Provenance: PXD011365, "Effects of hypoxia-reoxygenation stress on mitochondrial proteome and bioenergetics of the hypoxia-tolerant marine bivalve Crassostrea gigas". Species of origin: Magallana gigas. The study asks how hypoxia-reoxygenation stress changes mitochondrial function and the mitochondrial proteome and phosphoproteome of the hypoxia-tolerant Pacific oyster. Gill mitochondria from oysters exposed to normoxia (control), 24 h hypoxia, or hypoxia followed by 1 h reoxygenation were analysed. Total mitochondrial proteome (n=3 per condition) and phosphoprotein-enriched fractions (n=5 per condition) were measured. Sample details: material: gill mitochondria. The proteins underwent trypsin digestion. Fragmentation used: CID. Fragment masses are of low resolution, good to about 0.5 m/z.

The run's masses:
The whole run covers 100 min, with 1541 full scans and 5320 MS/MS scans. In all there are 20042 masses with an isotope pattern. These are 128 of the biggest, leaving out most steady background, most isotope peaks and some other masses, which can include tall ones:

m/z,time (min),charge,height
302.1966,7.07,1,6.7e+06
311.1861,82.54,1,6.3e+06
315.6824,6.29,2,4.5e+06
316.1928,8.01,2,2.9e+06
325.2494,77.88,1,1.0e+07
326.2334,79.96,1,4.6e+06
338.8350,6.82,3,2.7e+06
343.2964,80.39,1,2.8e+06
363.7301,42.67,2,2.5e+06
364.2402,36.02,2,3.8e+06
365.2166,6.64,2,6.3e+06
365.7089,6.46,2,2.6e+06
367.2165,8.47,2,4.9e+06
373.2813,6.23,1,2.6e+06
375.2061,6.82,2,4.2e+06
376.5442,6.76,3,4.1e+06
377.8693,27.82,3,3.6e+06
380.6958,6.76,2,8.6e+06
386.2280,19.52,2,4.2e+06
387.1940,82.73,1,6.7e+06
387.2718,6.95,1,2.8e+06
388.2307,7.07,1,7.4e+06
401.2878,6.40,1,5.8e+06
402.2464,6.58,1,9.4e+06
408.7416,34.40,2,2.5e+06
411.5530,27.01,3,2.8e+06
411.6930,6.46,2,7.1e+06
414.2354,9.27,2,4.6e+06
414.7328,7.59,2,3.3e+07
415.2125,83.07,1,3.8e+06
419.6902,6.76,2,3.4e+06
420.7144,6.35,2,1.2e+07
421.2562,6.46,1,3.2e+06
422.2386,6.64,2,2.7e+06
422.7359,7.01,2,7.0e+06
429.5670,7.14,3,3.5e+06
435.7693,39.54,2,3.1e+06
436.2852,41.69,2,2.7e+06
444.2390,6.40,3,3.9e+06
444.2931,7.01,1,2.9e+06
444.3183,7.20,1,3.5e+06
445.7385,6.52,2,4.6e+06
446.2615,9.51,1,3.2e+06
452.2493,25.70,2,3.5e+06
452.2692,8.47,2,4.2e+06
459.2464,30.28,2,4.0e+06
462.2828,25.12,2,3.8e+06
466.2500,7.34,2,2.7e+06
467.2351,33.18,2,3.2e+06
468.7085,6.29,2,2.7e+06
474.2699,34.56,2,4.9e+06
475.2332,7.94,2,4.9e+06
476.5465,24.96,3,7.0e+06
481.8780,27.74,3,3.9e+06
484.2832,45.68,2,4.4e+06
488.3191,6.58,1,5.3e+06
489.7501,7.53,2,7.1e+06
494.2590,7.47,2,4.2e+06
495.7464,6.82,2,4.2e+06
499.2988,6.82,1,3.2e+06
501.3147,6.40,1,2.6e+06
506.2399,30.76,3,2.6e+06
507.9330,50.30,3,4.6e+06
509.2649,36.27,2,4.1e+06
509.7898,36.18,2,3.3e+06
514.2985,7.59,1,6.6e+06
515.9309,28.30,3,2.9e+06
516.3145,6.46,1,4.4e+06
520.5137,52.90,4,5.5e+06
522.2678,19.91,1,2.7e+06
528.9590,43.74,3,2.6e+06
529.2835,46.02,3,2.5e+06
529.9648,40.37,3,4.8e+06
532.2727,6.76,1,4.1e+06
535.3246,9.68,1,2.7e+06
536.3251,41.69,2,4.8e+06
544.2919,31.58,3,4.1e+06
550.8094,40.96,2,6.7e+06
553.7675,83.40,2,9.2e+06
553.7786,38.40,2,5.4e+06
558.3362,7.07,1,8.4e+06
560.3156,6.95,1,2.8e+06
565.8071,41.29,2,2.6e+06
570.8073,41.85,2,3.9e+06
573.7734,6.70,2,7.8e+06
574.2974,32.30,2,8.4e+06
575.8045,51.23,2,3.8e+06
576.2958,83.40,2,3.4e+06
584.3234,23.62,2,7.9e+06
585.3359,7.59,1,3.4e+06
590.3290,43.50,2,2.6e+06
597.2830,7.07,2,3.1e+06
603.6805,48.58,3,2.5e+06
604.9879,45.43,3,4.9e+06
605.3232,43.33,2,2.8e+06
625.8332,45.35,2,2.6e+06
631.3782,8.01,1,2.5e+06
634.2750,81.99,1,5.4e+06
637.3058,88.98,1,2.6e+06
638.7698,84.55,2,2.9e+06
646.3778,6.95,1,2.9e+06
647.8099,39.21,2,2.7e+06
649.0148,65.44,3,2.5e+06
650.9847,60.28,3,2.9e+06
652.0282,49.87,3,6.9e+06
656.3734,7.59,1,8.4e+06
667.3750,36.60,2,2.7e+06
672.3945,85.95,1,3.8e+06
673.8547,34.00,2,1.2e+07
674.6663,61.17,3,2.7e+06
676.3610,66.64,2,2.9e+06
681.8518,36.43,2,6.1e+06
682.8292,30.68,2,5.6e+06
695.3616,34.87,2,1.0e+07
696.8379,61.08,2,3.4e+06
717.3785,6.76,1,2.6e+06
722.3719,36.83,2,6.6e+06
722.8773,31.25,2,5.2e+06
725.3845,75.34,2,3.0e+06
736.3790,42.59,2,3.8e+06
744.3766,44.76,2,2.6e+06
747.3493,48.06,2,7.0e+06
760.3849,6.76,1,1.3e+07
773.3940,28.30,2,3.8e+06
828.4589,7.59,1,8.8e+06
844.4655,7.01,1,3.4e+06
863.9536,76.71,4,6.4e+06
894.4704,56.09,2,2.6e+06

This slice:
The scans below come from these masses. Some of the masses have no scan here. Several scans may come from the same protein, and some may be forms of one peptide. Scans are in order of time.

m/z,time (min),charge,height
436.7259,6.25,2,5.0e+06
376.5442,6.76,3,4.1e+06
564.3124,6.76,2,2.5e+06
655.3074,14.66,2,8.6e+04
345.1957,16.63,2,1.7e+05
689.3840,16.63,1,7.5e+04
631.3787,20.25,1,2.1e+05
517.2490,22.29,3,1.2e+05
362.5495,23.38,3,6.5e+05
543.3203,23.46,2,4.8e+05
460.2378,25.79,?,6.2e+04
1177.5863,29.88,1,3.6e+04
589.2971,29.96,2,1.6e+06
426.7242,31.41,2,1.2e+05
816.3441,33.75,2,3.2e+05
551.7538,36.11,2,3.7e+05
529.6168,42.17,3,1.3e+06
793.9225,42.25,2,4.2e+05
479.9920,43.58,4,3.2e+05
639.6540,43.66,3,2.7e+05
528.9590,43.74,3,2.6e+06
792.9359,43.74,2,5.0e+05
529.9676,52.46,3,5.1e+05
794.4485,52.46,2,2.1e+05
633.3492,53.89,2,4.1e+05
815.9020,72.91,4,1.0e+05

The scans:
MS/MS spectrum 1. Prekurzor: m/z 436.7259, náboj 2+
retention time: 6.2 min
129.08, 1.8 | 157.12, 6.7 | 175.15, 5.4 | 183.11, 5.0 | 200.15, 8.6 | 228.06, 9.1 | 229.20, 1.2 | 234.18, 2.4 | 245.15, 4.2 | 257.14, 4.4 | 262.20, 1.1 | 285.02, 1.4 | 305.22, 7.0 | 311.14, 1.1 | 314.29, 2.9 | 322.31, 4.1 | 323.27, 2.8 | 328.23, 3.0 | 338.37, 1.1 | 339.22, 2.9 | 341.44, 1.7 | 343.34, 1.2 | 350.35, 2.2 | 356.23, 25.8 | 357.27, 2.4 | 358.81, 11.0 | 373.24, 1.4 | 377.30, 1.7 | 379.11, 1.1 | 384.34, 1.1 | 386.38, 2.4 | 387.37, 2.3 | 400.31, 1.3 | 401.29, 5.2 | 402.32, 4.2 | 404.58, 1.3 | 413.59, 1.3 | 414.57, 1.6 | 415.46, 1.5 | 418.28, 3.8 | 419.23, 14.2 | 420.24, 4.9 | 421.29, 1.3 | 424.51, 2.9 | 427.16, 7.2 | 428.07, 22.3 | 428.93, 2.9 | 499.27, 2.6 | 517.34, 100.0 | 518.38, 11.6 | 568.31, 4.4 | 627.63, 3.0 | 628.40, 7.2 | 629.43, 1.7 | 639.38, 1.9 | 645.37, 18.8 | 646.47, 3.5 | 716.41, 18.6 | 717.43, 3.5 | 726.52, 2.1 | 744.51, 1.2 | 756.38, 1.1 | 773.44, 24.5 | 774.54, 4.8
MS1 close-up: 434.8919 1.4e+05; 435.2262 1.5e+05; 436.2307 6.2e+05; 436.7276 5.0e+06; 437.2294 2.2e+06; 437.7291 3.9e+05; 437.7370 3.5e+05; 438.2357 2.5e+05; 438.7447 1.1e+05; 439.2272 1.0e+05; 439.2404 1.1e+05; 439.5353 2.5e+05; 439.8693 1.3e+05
Labelled peaks:
* 234.18 = y2 +SK
* 305.22 = y3 +A
* 517.34 = y5 +PD
* 645.37 = y6 +Q
* 716.41 = y7 +A
* 358.81 = y7^2+
* 773.44 = y8 +G
* 157.12 = b2 +VG
* 228.06 = b3 +A
* 356.23 = b4 +Q
* 568.31 = b6 +PD
* 726.52 = b8 +AS
* 499.27 = y5-H2O
* 628.40 = y6-NH3
* 339.22 = b4-NH3
* 200.15 = a3
* 328.23 = a4
* 428.07 = parent-H2O^2+
* 357.27 = b4 M+1
* 518.38 = y5 M+1
* 629.43 = y6-NH3 M+1
* 646.47 = y6 M+1
* 717.43 = y7 M+1
* 774.54 = y8 M+1
Assignment: VGAQPDASK (prob. 0.90)
Source protein: Filamin-B (A0A8W8IRX2, Magallana gigas)

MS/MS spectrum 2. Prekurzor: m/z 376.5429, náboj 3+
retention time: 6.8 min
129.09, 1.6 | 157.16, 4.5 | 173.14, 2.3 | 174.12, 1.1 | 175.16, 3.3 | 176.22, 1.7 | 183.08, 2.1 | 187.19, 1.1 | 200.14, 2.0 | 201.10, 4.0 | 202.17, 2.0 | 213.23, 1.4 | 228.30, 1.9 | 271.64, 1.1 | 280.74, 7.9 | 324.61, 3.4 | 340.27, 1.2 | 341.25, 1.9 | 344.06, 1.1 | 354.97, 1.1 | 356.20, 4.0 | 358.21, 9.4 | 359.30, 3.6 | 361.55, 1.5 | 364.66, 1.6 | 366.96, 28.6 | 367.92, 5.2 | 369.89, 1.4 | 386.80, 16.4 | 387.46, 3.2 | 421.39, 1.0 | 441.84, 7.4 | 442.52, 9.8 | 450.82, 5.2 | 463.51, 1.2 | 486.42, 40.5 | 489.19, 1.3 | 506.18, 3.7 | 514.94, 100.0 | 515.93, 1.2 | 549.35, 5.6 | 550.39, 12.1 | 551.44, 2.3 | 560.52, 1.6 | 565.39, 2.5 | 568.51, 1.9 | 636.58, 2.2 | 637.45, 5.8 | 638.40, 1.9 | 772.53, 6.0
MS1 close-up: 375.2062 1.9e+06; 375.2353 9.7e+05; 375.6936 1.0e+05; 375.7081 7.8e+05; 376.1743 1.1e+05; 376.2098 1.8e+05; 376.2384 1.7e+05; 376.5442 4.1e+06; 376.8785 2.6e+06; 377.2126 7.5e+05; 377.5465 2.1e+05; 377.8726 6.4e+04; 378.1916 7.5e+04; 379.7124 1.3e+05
Compared with scan 1, the neutral mass is about 255.17 Da heavier. Recurring here: scan 1's b4. Shifted by that mass, divided by the ion's charge: scan 1's y5 to 772.53 (y7 here), y7^2+ to 486.42 (y9^2+ here).
Labelled peaks:
* 175.16 = y1 +R
* 280.74 = y5^2+
* 772.53 = y7 +PD
* 386.80 = y7^2+
* 450.82 = y8^2+ +Q
* 486.42 = y9^2+ +A
* 514.94 = y10^2+ +G
* 356.20 = b4
* 550.39 = b6-H2O
* 200.14 = a3
* 551.44 = b6-H2O M+1
Assignment: VGAQPDASKVR (prob. 0.99)
Source protein: Filamin-B (A0A8W8IRX2, Magallana gigas)

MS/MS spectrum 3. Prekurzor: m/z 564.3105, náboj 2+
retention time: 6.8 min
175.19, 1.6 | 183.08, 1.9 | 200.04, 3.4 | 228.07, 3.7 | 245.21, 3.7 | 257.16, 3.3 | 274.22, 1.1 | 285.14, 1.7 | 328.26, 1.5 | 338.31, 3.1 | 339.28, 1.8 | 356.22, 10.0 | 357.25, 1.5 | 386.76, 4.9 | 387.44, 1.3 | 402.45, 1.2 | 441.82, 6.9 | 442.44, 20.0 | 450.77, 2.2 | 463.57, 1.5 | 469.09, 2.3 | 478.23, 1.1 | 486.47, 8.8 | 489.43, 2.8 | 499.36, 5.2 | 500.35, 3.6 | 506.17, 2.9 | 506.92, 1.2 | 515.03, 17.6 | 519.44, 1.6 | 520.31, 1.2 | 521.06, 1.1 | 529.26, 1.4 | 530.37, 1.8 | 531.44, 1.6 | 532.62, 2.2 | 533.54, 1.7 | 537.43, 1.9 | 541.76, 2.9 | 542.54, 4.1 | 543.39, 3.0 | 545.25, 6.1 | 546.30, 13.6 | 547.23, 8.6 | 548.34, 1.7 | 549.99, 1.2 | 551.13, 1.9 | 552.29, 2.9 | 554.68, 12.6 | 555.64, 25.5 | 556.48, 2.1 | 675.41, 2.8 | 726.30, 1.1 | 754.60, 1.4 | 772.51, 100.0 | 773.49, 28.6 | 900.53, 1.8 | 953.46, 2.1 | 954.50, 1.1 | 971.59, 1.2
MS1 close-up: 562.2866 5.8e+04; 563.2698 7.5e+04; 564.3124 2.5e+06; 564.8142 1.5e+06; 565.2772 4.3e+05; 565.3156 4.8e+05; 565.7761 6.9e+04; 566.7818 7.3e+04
The same neutral mass as scan 2, at another charge and at about the same time. Recurring here: that scan's b4, y7, y7^2+, y8^2+, y9^2+ and y10^2+.
Labelled peaks:
* 489.43 = y4
* 675.41 = y6 +DA
* 772.51 = y7 +P
* 386.76 = y7^2+
* 450.77 = y8^2+ +Q
* 486.47 = y9^2+ +A
* 515.03 = y10^2+ +G
* 228.07 = b3 +VGA
* 356.22 = b4 +Q
* 257.16 = y2-NH3
* 542.54 = y5-H2O
* 200.04 = a3
* 555.64 = parent-H2O^2+
* 357.25 = b4 M+1
* 773.49 = y7 M+1
Assignment: VGAQPDASKVR (prob. 0.99)
Source protein: Filamin-B (A0A8W8IRX2, Magallana gigas)

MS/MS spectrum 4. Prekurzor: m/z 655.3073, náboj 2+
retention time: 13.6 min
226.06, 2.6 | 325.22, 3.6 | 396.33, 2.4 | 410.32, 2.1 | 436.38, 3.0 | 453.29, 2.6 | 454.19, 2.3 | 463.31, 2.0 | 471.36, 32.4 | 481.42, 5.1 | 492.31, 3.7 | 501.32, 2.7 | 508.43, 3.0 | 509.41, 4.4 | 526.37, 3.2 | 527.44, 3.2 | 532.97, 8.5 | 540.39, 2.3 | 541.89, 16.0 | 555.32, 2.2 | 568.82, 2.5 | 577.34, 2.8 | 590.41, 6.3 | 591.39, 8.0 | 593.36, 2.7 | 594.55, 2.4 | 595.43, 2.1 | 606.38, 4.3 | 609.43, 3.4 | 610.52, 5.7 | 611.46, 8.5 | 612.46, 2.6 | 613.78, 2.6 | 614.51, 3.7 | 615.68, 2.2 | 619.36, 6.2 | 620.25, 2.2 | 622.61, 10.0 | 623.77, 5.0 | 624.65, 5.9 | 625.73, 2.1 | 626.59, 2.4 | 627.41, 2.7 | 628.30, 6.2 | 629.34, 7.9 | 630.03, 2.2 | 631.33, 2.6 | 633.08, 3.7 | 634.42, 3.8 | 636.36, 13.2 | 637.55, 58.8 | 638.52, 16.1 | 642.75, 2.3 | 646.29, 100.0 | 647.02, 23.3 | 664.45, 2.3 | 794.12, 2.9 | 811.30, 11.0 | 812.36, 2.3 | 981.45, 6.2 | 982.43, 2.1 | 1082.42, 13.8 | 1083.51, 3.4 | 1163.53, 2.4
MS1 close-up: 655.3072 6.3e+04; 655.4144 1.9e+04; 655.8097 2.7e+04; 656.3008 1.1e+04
Labelled peaks:
* 463.31 = y4
* 577.34 = y5 +N
* 811.30 = y7 +M[Oxidation]S
* 981.45 = y9 +GL
* 1082.42 = y10 +T
* 541.89 = y10^2+
* 1163.53 = b11
* 532.97 = y10-H2O^2+
* 628.30 = b6-H2O
* 629.34 = b6-NH3
* 471.36 = a5
* 812.36 = y7 M+1
* 982.43 = y9 M+1
* 1083.51 = y10 M+1
Assignment: LNTGLM[Oxidation]SNNSDK (prob. 0.99)
Source protein: BSD domain-containing protein (A0A8W8HY89, Magallana gigas)

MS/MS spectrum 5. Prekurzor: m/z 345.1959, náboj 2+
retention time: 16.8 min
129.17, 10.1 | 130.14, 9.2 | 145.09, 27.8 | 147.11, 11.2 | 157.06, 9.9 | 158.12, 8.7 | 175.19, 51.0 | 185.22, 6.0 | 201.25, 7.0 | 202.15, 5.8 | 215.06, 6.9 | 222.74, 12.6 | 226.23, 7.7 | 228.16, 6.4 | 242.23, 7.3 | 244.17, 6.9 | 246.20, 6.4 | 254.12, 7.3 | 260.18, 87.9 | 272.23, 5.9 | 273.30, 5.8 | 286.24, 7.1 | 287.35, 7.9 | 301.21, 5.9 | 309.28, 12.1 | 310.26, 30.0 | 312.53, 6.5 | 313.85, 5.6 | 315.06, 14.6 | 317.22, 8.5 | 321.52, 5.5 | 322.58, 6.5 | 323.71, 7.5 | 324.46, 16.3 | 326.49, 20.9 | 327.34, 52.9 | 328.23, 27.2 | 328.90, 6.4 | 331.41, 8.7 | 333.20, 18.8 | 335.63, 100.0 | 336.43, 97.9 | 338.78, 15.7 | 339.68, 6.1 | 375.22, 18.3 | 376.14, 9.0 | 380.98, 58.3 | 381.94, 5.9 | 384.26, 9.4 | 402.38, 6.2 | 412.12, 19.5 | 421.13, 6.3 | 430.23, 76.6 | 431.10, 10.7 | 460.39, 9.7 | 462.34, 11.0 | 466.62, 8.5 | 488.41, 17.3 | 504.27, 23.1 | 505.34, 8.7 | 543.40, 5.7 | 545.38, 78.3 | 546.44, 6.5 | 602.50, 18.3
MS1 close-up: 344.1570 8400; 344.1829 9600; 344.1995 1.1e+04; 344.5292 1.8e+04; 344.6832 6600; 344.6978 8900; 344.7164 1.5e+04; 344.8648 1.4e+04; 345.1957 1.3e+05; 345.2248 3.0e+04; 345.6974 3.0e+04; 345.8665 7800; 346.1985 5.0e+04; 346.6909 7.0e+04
Labelled peaks:
* 147.11 = y1 +K
* 260.18 = y2 +I
* 375.22 = y3 +D
* 488.41 = y4 +L
* 545.38 = y5 +G
* 602.50 = y6 +G
* 145.09 = b2 +SG
* 202.15 = b3 +G
* 430.23 = b5 +LD
* 543.40 = b6 +I
* 129.17 = y1-H2O
* 242.23 = y2-H2O
* 412.12 = b5-H2O
* 431.10 = b5 M+1
* 546.44 = y5 M+1
Assignment: SGGLDIK (prob. 0.85)
Source protein: Filamin-B (A0A8W8IRX2, Magallana gigas)

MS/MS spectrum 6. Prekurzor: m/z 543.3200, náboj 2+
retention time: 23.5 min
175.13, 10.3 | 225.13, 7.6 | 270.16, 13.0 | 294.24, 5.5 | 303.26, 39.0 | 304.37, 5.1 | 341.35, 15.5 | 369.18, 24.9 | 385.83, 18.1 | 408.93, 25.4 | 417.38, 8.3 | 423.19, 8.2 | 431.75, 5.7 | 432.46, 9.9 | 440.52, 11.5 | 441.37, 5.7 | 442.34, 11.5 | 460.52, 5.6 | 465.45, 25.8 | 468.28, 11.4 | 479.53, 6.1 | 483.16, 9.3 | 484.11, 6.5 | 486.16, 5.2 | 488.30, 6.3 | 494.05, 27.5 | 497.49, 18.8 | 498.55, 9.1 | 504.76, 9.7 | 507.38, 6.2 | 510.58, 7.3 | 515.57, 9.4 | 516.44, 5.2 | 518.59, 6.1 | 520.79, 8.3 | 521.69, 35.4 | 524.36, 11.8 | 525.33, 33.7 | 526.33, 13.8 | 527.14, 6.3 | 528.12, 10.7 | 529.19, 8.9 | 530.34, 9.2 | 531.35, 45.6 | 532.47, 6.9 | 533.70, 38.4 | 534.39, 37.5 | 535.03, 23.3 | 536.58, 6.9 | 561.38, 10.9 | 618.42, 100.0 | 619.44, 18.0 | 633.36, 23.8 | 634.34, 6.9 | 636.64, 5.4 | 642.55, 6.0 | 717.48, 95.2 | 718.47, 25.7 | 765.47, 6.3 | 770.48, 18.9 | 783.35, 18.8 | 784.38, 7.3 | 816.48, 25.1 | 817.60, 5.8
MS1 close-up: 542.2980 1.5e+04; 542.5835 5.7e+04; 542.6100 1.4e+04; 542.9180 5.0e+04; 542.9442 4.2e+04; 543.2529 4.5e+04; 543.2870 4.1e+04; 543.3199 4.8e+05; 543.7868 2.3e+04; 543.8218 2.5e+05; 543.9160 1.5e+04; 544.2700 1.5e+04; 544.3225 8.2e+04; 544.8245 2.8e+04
Labelled peaks:
* 175.13 = y1 +R
* 303.26 = y2 +K
* 432.46 = y3 +E
* 561.38 = y4 +E
* 618.42 = y5 +G
* 717.48 = y6 +V
* 816.48 = y7 +V
* 408.93 = y7^2+
* 465.45 = y8^2+ +L
* 494.05 = y9^2+ +G
* 270.16 = b3 +VGL
* 369.18 = b4 +V
* 468.28 = b5 +V
* 525.33 = b6 +G
* 783.35 = b8 +EE
* 507.38 = b6-H2O
* 765.47 = b8-H2O
* 341.35 = a4
* 534.39 = parent-H2O^2+
* 526.33 = b6 M+1
* 619.44 = y5 M+1
* 718.47 = y6 M+1
* 784.38 = b8 M+1
* 817.60 = y7 M+1
Assignment: VGLVVGEEKR (prob. 0.99)
Source protein: Filamin-B (A0A8W8IRX2, Magallana gigas)

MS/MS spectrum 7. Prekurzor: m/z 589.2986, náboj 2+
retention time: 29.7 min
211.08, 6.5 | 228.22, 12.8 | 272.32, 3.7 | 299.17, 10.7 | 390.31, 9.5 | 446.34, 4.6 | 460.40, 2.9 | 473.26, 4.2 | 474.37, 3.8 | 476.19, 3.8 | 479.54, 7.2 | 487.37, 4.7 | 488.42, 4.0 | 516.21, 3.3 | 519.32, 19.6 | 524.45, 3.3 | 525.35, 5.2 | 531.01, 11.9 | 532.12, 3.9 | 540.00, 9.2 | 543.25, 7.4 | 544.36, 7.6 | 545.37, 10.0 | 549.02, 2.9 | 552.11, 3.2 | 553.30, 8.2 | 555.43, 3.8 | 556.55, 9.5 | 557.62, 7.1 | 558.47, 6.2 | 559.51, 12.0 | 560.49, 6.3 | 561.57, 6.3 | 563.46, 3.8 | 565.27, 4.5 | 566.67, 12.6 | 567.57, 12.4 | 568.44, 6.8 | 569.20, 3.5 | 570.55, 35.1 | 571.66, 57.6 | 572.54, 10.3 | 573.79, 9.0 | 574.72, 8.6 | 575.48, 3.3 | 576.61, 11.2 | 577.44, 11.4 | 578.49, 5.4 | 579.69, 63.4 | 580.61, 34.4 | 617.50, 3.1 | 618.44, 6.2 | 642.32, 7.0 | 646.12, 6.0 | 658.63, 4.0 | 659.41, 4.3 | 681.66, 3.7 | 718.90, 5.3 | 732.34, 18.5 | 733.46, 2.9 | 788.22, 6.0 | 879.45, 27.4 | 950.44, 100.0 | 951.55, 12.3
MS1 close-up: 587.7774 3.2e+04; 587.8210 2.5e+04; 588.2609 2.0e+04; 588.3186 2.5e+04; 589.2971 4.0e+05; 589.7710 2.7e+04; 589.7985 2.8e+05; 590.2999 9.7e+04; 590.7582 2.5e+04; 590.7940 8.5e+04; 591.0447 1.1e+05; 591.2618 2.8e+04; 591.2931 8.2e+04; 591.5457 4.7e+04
Labelled peaks:
* 390.31 = y3 +NEK
* 519.32 = y4 +E
* 618.44 = y5 +V
* 732.34 = y6 +N
* 879.45 = y7 +F
* 950.44 = y8 +A
* 540.00 = y9^2+ +Q
* 228.22 = b2 +VQ
* 299.17 = b3 +A
* 446.34 = b4 +F
* 659.41 = b6 +NV
* 531.01 = y9-H2O^2+
* 211.08 = b2-NH3
* 543.25 = b5-NH3
* 642.32 = b6-NH3
* 733.46 = y6 M+1
* 951.55 = y8 M+1
Assignment: VQAFNVENEK (prob. 0.99)
Source protein: Lysosome-associated membrane glycoprotein 5 (A0A8W8IS84, Magallana gigas)

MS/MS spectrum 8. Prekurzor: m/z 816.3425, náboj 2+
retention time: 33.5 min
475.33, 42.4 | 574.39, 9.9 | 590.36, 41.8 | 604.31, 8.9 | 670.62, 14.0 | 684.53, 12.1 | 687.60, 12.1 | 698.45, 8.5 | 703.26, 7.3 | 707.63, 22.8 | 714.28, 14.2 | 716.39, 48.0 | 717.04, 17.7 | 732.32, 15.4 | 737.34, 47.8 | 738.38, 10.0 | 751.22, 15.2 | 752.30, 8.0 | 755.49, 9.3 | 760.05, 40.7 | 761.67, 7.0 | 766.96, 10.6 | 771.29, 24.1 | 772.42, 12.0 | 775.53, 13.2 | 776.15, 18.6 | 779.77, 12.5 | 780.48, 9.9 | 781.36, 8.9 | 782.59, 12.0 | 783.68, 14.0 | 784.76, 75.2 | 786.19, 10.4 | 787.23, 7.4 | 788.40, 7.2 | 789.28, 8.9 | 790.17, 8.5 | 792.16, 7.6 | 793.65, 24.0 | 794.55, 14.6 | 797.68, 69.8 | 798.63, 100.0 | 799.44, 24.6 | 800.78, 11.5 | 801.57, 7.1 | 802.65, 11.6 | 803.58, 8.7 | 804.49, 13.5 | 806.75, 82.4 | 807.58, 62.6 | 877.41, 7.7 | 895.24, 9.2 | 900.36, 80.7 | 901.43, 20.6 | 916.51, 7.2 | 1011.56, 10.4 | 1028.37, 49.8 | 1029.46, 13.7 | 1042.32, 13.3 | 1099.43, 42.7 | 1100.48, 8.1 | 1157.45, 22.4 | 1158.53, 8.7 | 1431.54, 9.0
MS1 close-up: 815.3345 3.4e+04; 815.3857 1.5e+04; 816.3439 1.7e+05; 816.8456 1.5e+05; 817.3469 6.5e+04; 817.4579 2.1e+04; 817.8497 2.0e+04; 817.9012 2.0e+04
Labelled peaks:
* 475.33 = y4
* 590.36 = y5 +D
* 737.34 = y6 +M[Oxidation]
* 900.36 = y7 +Y
* 1028.37 = y8 +Q
* 1099.43 = y9 +A
* 1431.54 = y12 +GGW[Dioxidation]
* 716.39 = y12^2+
* 760.05 = y13^2+ +S
* 604.31 = b6
* 732.32 = b7 +Q
* 1042.32 = b9 +YM[Oxidation]
* 1157.45 = b10 +D
* 714.28 = b7-H2O
* 877.41 = b8-H2O
* 738.38 = y6 M+1
* 901.43 = y7 M+1
* 1029.46 = y8 M+1
* 1100.48 = y9 M+1
* 1158.53 = b10 M+1
Assignment: ISGGW[Dioxidation]AQYM[Oxidation]DGNER (prob. 0.85)
Source protein: Filamin-B (A0A8W8IRX2, Magallana gigas)

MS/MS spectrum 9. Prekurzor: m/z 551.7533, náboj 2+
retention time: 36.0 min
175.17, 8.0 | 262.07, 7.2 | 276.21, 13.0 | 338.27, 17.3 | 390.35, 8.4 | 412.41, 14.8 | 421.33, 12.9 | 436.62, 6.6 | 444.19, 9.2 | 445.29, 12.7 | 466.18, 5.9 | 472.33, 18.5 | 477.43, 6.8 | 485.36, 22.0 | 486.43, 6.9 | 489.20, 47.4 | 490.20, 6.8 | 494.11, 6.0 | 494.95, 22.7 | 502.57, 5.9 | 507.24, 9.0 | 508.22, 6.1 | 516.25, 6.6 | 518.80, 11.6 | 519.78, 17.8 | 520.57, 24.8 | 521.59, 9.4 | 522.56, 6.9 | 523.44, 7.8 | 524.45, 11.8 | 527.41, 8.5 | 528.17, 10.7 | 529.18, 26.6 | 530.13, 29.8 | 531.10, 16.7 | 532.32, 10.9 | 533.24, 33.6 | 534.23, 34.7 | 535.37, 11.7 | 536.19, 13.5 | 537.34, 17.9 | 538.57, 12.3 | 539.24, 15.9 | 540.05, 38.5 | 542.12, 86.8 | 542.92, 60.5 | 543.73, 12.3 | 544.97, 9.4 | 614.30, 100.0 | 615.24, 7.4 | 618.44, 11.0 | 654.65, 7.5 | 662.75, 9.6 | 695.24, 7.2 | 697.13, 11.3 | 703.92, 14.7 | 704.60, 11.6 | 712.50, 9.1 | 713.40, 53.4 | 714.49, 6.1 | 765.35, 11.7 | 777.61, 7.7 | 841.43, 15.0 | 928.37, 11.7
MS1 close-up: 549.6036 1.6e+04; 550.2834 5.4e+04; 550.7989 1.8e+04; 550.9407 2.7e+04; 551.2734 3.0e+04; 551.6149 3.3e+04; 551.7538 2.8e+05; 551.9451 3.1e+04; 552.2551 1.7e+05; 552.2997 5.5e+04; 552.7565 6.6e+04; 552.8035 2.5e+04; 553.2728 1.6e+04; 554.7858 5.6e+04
Labelled peaks:
* 175.17 = y1 +R
* 338.27 = y2 +Y
* 485.36 = y3 +M[Oxidation]
* 614.30 = y4 +E
* 713.40 = y5 +V
* 841.43 = y6 +Q
* 421.33 = y6^2+
* 494.95 = y7^2+ +F
* 523.44 = y8^2+ +G
* 262.07 = b3 +GGF
* 390.35 = b4 +Q
* 489.20 = b5 +V
* 618.44 = b6 +E
* 765.35 = b7 +M[Oxidation]
* 928.37 = b8 +Y
* 472.33 = b5-NH3
* 486.43 = y3 M+1
* 490.20 = b5 M+1
* 615.24 = y4 M+1
* 714.49 = y5 M+1
Assignment: GGFQVEM[Oxidation]YR (prob. 0.99)
Source protein: Filamin-B (A0A8W8IRX2, Magallana gigas)

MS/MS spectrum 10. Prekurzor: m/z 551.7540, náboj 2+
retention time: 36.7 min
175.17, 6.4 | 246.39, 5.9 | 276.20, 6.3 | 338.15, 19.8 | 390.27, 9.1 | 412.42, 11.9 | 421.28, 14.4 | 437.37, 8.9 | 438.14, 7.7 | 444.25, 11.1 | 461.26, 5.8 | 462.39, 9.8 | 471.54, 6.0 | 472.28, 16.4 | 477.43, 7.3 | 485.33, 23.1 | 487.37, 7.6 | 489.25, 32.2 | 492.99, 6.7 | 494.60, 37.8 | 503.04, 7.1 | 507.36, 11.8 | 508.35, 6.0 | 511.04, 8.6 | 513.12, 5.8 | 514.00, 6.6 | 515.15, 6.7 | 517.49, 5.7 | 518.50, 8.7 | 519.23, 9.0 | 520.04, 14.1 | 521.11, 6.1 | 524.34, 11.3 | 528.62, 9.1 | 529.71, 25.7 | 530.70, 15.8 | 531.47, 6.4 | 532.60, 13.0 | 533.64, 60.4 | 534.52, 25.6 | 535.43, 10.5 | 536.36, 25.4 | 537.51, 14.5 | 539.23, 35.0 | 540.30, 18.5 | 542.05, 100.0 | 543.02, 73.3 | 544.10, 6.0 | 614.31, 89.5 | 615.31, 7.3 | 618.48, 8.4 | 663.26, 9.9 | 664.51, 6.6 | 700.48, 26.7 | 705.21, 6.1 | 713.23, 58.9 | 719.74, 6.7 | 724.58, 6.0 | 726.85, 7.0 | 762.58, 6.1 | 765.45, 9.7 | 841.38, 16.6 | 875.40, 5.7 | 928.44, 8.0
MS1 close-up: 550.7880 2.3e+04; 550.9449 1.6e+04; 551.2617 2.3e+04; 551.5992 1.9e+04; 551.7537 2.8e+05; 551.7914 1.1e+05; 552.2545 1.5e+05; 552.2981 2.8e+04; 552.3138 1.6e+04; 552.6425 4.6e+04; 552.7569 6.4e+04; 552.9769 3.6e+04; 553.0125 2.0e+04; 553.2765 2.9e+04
Same precursor as scan 9. Shared peaks include scan 9's y1, y2, y3, y4, y5, y6, y6^2+ and y7^2+.
Labelled peaks:
* 175.17 = y1 +R
* 338.15 = y2 +Y
* 485.33 = y3 +M[Oxidation]
* 614.31 = y4 +E
* 713.23 = y5 +V
* 841.38 = y6 +Q
* 421.28 = y6^2+
* 494.60 = y7^2+ +F
* 390.27 = b4
* 489.25 = b5 +V
* 765.45 = b7 +EM[Oxidation]
* 928.44 = b8 +Y
* 472.28 = b5-NH3
* 461.26 = a5
* 615.31 = y4 M+1
Assignment: GGFQVEM[Oxidation]YR (prob. 0.99)
Source protein: Filamin-B (A0A8W8IRX2, Magallana gigas)

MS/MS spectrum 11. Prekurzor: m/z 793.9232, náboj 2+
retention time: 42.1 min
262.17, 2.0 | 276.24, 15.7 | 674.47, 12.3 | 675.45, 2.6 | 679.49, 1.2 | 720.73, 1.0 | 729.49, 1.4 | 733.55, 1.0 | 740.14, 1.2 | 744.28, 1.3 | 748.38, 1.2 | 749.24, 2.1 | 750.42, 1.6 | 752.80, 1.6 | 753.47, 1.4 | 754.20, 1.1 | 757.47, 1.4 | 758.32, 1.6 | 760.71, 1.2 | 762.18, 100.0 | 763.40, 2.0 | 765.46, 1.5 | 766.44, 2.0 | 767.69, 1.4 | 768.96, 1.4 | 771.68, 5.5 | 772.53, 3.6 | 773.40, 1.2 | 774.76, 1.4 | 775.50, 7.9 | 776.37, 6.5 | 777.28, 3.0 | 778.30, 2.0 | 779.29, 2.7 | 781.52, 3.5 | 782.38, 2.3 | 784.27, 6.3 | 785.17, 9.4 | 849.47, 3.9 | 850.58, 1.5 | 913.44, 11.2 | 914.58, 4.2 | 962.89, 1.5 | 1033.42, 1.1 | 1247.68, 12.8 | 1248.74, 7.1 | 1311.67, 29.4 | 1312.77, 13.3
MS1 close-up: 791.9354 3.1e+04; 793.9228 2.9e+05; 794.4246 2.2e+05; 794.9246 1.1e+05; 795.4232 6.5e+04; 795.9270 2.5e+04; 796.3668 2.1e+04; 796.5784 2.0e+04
Labelled peaks:
* 276.24 = y2 +TR
* 674.47 = y6
* 913.44 = b9
* 1311.67 = b13
* 781.52 = b8-NH3
* 785.17 = parent-H2O^2+
* 675.45 = y6 M+1
* 782.38 = b8-NH3 M+1
* 914.58 = b9 M+1
* 1312.77 = b13 M+1
Assignment: GGILGRPM[Oxidation]DVAIDTR (prob. 0.90)
Source protein: Filamin-B (A0A8W8IRX2, Magallana gigas)

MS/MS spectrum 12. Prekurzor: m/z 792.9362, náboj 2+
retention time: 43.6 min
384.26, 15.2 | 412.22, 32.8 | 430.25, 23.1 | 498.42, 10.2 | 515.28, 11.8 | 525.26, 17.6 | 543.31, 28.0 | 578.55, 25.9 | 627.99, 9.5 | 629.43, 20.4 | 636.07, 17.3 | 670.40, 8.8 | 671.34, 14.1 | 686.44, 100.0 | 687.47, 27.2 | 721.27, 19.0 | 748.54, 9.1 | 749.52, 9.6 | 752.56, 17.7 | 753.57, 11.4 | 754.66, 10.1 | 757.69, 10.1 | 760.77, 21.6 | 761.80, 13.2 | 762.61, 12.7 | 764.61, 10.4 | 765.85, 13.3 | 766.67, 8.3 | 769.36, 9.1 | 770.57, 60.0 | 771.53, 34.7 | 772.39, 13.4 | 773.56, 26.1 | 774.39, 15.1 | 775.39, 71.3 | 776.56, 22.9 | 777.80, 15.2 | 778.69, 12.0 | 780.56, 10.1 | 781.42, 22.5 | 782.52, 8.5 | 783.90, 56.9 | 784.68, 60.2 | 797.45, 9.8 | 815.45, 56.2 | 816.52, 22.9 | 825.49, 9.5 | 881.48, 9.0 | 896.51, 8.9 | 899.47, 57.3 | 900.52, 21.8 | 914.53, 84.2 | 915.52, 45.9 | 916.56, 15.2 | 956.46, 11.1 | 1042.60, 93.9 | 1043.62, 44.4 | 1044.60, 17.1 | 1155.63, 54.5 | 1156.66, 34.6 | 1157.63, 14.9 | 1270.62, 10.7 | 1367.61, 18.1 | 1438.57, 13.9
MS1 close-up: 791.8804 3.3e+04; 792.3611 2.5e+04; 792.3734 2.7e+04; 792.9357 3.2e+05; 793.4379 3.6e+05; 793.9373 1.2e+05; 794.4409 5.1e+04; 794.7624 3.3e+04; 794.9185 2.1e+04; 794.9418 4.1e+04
Relative to scan 5, the neutral mass is about 895.48 Da heavier. Recurring here: scan 5's b5 and b6. Moved by the same mass: that scan's y1 to 1042.60 (y10 here), y2 to 1155.63 (y11 here), y3 to 1270.62 (y12 here).
Labelled peaks:
* 629.43 = y6
* 686.44 = y7 +G
* 815.45 = y8 +E
* 914.53 = y9 +V
* 1042.60 = y10 +K
* 1155.63 = y11 +I
* 578.55 = y11^2+
* 1270.62 = y12 +D
* 636.07 = y12^2+
* 749.52 = y15^2+ +GGL
* 430.25 = b5
* 543.31 = b6 +I
* 671.34 = b7 +K
* 770.57 = b8 +V
* 899.47 = b9 +E
* 956.46 = b10 +G
* 1367.61 = b14
* 797.45 = y8-H2O
* 896.51 = y9-H2O
* 412.22 = b5-H2O
* 525.26 = b6-H2O
* 752.56 = b8-H2O
* 881.48 = b9-H2O
* 515.28 = a6 or y5-NH3
* 783.90 = parent-H2O^2+
* 687.47 = y7 M+1
* 771.53 = b8 M+1
* 816.52 = y8 M+1
* 900.52 = b9 M+1
* 915.52 = y9 M+1
* 1043.62 = y10 M+1
* 1156.66 = y11 M+1
Assignment: SGGLDIKVEGPNSIAK (prob. 0.99)
Source protein: Filamin-B (A0A8W8IRX2, Magallana gigas)

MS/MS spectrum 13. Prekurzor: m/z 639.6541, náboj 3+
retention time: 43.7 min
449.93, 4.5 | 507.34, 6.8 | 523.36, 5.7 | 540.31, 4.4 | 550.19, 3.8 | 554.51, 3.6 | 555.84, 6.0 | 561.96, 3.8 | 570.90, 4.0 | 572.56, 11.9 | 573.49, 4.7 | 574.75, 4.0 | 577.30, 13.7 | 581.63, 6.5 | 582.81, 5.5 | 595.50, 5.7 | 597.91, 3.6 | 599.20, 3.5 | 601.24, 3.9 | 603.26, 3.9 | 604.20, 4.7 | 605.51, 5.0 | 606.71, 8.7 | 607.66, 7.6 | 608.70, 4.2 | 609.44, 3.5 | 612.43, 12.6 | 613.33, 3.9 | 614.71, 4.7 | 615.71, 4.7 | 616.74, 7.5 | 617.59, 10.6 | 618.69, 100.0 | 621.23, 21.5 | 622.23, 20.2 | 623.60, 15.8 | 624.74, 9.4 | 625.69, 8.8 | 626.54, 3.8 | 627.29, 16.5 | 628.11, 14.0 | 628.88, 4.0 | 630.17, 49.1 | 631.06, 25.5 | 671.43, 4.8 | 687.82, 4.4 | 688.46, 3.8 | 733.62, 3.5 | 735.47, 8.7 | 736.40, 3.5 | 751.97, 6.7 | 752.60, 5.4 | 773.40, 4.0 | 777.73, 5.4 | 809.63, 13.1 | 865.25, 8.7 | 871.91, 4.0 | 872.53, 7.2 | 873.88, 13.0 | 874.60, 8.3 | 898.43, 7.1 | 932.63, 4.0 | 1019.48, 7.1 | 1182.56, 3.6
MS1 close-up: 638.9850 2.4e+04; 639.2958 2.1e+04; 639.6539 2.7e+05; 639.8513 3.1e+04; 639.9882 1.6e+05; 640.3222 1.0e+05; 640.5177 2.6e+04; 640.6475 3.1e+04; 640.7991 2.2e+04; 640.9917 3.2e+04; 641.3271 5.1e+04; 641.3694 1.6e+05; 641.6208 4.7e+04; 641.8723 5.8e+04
Labelled peaks:
* 507.34 = y4
* 735.47 = y6 +VE
* 898.43 = y7 +Y
* 523.36 = y8^2+ +F
* 623.60 = y10^2+ +TV
* 687.82 = y11^2+ +E
* 751.97 = y12^2+ +K
* 809.63 = y13^2+ +D
* 873.88 = y14^2+ +E
* 773.40 = b7
* 872.53 = b8 +V
* 1019.48 = b9 +F
* 1182.56 = b10 +Y
* 871.91 = b15^2+
* 736.40 = y6 M+1
Assignment: GLEDKETVFYVEM[Oxidation]GKR (prob. 0.99)
Source protein: Filamin-B (A0A8W8IRX2, Magallana gigas)

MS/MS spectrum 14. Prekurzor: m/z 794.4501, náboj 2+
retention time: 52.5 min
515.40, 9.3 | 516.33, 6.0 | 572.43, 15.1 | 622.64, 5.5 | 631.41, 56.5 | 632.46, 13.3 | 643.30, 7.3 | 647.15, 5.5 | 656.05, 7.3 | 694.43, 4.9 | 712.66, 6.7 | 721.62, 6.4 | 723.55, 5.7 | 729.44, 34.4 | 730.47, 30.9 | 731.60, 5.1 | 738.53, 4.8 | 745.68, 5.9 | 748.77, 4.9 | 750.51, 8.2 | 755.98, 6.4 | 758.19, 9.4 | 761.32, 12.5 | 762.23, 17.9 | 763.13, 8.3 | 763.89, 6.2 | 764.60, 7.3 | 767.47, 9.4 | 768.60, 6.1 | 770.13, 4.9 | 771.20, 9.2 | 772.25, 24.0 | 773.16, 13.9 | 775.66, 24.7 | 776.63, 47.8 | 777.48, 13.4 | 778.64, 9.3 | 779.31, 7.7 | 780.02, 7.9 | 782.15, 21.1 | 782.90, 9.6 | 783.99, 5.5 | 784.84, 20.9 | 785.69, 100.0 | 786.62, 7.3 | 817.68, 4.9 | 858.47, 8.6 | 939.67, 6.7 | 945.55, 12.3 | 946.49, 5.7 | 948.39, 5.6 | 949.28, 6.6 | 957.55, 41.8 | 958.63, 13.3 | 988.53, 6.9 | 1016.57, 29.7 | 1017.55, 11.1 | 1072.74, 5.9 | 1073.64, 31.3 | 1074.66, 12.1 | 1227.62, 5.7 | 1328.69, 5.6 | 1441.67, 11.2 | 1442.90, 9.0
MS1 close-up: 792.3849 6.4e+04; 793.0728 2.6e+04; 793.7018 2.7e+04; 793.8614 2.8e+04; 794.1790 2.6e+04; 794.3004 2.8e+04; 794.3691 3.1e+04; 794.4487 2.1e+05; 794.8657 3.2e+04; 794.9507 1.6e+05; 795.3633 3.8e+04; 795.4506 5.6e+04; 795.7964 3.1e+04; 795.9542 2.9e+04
Labelled peaks:
* 515.40 = y5
* 572.43 = y6 +G
* 858.47 = y9 +SQA
* 957.55 = y10 +V
* 1072.74 = y11 +D
* 516.33 = b4
* 631.41 = b5 +D
* 945.55 = b8 +VSQ
* 1016.57 = b9 +A
* 1073.64 = b10 +G
* 1227.62 = b12 +PG
* 1328.69 = b13 +T
* 1441.67 = b14 +L
* 939.67 = y10-H2O
* 785.69 = parent-H2O^2+
* 632.46 = b5 M+1
* 946.49 = b8 M+1
* 958.63 = y10 M+1
* 1017.55 = b9 M+1
* 1074.66 = b10 M+1
Assignment: RLVFDVSQAGPGTLK (prob. 0.99)
Source protein: Filamin-B (A0A8W8IRX2, Magallana gigas)

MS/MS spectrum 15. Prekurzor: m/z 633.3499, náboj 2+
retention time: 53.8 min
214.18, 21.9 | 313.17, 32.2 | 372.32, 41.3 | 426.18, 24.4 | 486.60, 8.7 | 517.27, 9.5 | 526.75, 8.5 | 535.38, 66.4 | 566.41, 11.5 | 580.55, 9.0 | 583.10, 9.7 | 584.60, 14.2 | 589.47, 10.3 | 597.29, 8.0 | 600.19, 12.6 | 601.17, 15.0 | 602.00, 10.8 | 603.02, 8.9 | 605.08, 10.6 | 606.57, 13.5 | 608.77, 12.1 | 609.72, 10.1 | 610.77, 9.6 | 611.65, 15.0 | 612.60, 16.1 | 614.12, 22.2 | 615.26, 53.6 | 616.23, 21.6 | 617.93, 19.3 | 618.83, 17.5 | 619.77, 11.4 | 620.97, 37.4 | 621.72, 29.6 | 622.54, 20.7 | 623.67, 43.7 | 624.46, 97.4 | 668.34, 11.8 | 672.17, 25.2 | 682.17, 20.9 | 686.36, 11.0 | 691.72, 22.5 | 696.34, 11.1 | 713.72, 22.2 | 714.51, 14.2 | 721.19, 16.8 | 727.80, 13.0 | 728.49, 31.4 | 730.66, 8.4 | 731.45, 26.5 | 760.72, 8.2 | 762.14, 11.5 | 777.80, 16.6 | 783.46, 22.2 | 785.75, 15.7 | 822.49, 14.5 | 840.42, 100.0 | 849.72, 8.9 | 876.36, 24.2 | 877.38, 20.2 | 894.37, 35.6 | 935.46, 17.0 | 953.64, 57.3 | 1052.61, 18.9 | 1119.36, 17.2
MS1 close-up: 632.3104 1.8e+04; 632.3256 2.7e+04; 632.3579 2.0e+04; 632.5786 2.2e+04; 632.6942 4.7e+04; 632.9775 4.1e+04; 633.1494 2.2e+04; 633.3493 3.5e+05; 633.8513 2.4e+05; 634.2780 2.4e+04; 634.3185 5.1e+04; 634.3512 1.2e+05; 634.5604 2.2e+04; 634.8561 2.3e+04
Labelled peaks:
* 372.32 = y3 +PQK
* 535.38 = y4 +Y
* 783.46 = y6 +TF
* 840.42 = y7 +G
* 953.64 = y8 +I
* 1052.61 = y9 +V
* 214.18 = b2 +VN
* 313.17 = b3 +V
* 426.18 = b4 +I
* 731.45 = b7 +GTF
* 894.37 = b8 +Y
* 517.27 = y4-H2O
* 822.49 = y7-H2O
* 566.41 = b6-H2O
* 624.46 = parent-H2O^2+
Assignment: VNVIGTFYPQK (prob. 0.99)
Source protein: Filamin-B (A0A8W8IRX2, Magallana gigas)

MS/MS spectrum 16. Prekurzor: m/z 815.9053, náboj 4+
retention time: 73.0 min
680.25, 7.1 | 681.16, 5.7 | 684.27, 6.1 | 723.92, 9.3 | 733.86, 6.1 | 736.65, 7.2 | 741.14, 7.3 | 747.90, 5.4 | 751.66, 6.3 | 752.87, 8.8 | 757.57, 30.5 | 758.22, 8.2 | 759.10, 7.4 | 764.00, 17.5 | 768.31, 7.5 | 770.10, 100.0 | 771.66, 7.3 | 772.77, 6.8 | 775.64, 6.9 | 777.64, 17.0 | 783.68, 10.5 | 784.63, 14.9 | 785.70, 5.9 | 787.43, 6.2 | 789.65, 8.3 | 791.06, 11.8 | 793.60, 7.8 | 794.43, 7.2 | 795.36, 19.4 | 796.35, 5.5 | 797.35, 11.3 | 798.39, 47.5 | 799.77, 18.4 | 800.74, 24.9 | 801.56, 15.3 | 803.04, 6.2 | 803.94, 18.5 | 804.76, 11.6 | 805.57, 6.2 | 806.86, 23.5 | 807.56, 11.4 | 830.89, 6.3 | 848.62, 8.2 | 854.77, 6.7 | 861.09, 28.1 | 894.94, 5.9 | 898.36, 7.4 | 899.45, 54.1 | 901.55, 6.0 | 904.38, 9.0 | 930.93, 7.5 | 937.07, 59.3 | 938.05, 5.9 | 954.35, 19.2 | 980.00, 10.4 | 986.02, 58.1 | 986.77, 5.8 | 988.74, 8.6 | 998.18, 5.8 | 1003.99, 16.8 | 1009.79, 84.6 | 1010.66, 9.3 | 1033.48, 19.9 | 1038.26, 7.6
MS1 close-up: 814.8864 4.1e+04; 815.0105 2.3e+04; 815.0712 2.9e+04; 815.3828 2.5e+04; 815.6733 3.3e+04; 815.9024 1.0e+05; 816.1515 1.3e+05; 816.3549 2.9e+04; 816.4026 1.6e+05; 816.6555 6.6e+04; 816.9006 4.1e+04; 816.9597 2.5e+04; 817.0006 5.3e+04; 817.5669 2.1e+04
Labelled peaks:
* 901.55 = y9
* 770.10 = y21^3+
* 899.45 = y25^3+
* 937.07 = y26^3+ +L
* 986.02 = y27^3+ +M[Oxidation]
* 1009.79 = y28^3+ +A
* 768.31 = b7
* 954.35 = b9 +AD
Assignment: YAAM[Oxidation]LDSADIRDDLDLVTEVHSPSGEVVAR (prob. 0.95)
Source protein: BSD domain-containing protein (A0A8W8HY89, Magallana gigas)

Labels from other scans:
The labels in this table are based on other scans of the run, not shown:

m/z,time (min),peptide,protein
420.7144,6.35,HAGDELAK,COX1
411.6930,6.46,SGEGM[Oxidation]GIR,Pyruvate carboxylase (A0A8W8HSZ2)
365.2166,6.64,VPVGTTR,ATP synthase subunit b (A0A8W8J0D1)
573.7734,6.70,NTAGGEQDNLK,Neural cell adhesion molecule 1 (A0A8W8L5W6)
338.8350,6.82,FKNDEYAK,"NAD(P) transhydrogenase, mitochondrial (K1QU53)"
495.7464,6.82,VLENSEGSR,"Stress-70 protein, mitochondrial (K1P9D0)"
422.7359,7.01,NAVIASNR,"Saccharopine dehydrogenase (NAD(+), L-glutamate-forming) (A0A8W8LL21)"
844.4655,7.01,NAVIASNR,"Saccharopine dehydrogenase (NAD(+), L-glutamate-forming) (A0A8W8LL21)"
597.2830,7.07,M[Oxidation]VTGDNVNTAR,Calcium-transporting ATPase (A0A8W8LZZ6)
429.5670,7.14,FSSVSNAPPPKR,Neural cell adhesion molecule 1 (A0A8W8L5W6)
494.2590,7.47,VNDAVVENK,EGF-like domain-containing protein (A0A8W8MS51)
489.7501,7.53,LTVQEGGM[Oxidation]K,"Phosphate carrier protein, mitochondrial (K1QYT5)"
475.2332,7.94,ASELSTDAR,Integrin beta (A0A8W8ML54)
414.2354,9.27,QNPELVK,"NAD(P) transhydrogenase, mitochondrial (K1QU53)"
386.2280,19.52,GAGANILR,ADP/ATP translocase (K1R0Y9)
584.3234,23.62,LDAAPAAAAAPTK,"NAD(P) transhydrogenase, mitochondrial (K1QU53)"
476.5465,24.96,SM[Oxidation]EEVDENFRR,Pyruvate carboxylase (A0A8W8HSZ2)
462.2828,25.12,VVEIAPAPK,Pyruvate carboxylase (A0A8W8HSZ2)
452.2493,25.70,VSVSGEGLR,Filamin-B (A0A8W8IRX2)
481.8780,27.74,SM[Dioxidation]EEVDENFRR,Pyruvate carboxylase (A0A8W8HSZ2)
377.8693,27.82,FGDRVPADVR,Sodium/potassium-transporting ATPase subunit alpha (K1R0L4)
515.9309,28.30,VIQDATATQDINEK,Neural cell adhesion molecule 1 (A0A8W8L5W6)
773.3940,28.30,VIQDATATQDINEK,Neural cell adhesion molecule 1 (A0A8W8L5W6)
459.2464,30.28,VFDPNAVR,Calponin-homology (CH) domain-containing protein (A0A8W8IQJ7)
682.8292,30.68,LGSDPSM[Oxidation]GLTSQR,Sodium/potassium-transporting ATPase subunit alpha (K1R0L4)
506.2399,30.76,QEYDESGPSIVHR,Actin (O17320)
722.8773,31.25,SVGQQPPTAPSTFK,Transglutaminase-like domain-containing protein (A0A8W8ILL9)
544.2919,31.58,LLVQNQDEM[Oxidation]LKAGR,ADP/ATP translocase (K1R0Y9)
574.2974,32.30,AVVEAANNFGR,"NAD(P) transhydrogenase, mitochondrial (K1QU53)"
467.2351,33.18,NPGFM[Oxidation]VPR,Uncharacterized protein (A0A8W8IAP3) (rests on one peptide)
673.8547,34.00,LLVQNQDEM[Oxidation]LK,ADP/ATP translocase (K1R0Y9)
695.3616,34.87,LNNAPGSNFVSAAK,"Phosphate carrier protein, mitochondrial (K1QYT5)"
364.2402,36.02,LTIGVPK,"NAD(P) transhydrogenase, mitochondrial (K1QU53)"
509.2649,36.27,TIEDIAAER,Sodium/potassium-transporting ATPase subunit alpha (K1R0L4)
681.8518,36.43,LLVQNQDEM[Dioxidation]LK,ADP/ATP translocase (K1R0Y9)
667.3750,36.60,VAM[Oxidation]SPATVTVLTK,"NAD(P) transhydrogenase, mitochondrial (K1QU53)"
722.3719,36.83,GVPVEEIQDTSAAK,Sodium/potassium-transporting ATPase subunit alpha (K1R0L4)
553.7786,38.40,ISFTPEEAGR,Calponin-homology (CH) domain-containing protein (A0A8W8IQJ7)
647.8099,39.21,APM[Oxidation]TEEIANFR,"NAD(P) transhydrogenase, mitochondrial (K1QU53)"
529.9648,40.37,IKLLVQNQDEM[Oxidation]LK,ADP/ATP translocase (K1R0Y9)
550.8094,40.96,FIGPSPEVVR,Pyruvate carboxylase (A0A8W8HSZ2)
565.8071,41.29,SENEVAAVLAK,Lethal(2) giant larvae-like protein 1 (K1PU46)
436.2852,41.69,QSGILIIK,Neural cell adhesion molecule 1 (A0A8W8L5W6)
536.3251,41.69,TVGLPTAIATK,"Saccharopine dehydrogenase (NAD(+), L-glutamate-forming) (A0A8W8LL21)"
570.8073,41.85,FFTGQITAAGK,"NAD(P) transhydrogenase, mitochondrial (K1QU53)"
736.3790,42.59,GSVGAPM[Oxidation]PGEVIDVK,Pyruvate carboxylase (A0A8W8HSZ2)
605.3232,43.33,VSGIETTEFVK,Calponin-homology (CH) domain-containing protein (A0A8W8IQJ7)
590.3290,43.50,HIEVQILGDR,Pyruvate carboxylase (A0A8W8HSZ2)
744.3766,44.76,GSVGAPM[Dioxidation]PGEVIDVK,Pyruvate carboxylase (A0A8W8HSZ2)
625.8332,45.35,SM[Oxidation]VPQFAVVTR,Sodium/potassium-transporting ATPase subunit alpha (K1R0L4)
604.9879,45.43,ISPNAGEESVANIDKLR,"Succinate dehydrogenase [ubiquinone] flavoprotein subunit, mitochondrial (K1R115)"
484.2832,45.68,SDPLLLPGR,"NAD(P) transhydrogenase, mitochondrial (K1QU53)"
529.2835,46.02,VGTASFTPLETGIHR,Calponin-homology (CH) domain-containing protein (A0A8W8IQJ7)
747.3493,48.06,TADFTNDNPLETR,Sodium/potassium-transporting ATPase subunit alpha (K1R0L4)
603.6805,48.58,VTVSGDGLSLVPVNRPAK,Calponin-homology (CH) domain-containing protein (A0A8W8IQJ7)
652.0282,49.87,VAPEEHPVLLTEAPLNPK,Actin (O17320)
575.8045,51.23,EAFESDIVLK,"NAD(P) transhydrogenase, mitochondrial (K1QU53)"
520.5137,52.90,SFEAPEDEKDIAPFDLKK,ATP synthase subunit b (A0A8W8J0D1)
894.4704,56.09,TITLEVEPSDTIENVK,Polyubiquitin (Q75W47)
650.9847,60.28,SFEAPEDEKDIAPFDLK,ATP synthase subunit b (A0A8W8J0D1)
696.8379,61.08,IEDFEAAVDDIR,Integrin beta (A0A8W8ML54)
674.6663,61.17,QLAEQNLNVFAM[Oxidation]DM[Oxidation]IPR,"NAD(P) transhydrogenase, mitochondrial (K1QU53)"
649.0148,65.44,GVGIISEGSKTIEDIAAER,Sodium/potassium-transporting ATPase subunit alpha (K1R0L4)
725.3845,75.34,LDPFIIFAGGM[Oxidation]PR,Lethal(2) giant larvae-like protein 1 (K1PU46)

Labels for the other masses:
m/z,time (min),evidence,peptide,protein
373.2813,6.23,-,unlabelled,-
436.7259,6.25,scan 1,VGAQPDASK,Filamin-B (A0A8W8IRX2)
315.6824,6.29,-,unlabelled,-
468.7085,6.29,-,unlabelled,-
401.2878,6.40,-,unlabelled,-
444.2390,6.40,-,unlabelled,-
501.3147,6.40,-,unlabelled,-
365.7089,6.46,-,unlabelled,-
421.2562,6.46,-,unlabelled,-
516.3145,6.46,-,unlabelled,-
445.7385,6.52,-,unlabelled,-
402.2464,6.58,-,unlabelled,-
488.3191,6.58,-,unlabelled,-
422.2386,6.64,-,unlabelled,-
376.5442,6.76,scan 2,VGAQPDASKVR,Filamin-B (A0A8W8IRX2)
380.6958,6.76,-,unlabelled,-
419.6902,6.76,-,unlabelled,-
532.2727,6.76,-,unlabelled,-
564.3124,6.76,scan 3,VGAQPDASKVR,Filamin-B (A0A8W8IRX2)
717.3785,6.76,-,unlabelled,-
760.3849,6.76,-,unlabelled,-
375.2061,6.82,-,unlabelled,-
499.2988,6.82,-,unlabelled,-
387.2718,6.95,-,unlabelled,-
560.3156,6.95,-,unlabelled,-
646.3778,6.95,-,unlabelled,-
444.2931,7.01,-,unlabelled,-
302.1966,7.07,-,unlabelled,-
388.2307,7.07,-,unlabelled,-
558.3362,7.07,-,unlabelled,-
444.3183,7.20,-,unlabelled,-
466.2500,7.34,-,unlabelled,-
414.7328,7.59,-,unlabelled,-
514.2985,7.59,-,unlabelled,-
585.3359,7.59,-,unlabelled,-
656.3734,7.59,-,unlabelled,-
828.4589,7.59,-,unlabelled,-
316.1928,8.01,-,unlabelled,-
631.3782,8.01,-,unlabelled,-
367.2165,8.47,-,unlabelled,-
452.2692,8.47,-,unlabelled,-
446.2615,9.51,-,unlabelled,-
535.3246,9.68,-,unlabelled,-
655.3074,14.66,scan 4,LNTGLM[Oxidation]SNNSDK,BSD domain-containing protein (A0A8W8HY89)
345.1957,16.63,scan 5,SGGLDIK,Filamin-B (A0A8W8IRX2)
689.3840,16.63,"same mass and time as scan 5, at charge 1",SGGLDIK,Filamin-B (A0A8W8IRX2)
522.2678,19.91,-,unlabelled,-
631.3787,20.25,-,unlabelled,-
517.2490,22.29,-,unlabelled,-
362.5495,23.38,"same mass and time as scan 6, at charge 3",VGLVVGEEKR,Filamin-B (A0A8W8IRX2)
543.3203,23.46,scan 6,VGLVVGEEKR,Filamin-B (A0A8W8IRX2)
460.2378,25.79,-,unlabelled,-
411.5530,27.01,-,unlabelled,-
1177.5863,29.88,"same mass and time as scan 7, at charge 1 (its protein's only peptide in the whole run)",VQAFNVENEK,Lysosome-associated membrane glycoprotein 5 (A0A8W8IS84) (rests on one peptide)
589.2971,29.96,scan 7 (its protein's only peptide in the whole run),VQAFNVENEK,Lysosome-associated membrane glycoprotein 5 (A0A8W8IS84) (rests on one peptide)
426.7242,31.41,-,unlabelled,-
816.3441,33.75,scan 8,ISGGW[Dioxidation]AQYM[Oxidation]DGNER,Filamin-B (A0A8W8IRX2)
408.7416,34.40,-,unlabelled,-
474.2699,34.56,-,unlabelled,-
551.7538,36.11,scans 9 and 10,GGFQVEM[Oxidation]YR,Filamin-B (A0A8W8IRX2)
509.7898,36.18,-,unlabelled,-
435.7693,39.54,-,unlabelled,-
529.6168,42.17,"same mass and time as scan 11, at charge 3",GGILGRPM[Oxidation]DVAIDTR,Filamin-B (A0A8W8IRX2)
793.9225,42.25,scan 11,GGILGRPM[Oxidation]DVAIDTR,Filamin-B (A0A8W8IRX2)
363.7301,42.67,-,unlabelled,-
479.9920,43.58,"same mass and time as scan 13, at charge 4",GLEDKETVFYVEM[Oxidation]GKR,Filamin-B (A0A8W8IRX2)
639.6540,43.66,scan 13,GLEDKETVFYVEM[Oxidation]GKR,Filamin-B (A0A8W8IRX2)
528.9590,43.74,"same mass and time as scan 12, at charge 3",SGGLDIKVEGPNSIAK,Filamin-B (A0A8W8IRX2)
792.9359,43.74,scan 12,SGGLDIKVEGPNSIAK,Filamin-B (A0A8W8IRX2)
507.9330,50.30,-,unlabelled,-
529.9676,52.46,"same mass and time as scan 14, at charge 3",RLVFDVSQAGPGTLK,Filamin-B (A0A8W8IRX2)
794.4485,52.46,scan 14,RLVFDVSQAGPGTLK,Filamin-B (A0A8W8IRX2)
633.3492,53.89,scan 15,VNVIGTFYPQK,Filamin-B (A0A8W8IRX2)
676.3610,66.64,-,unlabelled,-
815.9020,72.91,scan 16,YAAM[Oxidation]LDSADIRDDLDLVTEVHSPSGEVVAR,BSD domain-containing protein (A0A8W8HY89)
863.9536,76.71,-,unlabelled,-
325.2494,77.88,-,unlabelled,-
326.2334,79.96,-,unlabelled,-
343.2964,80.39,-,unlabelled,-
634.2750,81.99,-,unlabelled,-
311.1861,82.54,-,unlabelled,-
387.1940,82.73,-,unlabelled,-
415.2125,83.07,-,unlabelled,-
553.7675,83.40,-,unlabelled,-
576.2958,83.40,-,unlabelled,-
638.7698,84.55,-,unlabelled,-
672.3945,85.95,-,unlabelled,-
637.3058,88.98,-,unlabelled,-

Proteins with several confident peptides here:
- Scans 1, 2, 3, 5, 6, 8, 9, 10, 11, 12, 13, 14 and 15: 11 peptides of Filamin-B (A0A8W8IRX2, Magallana gigas). These scans cover residues 366-397, 447-484, 635-645, 655-669, 731-741 and 780-788 of its 861 residues.
- Scans 4 and 16: 2 peptides of BSD domain-containing protein (A0A8W8HY89, Magallana gigas). These scans cover residues 135-146 and 234-263 of its 408 residues.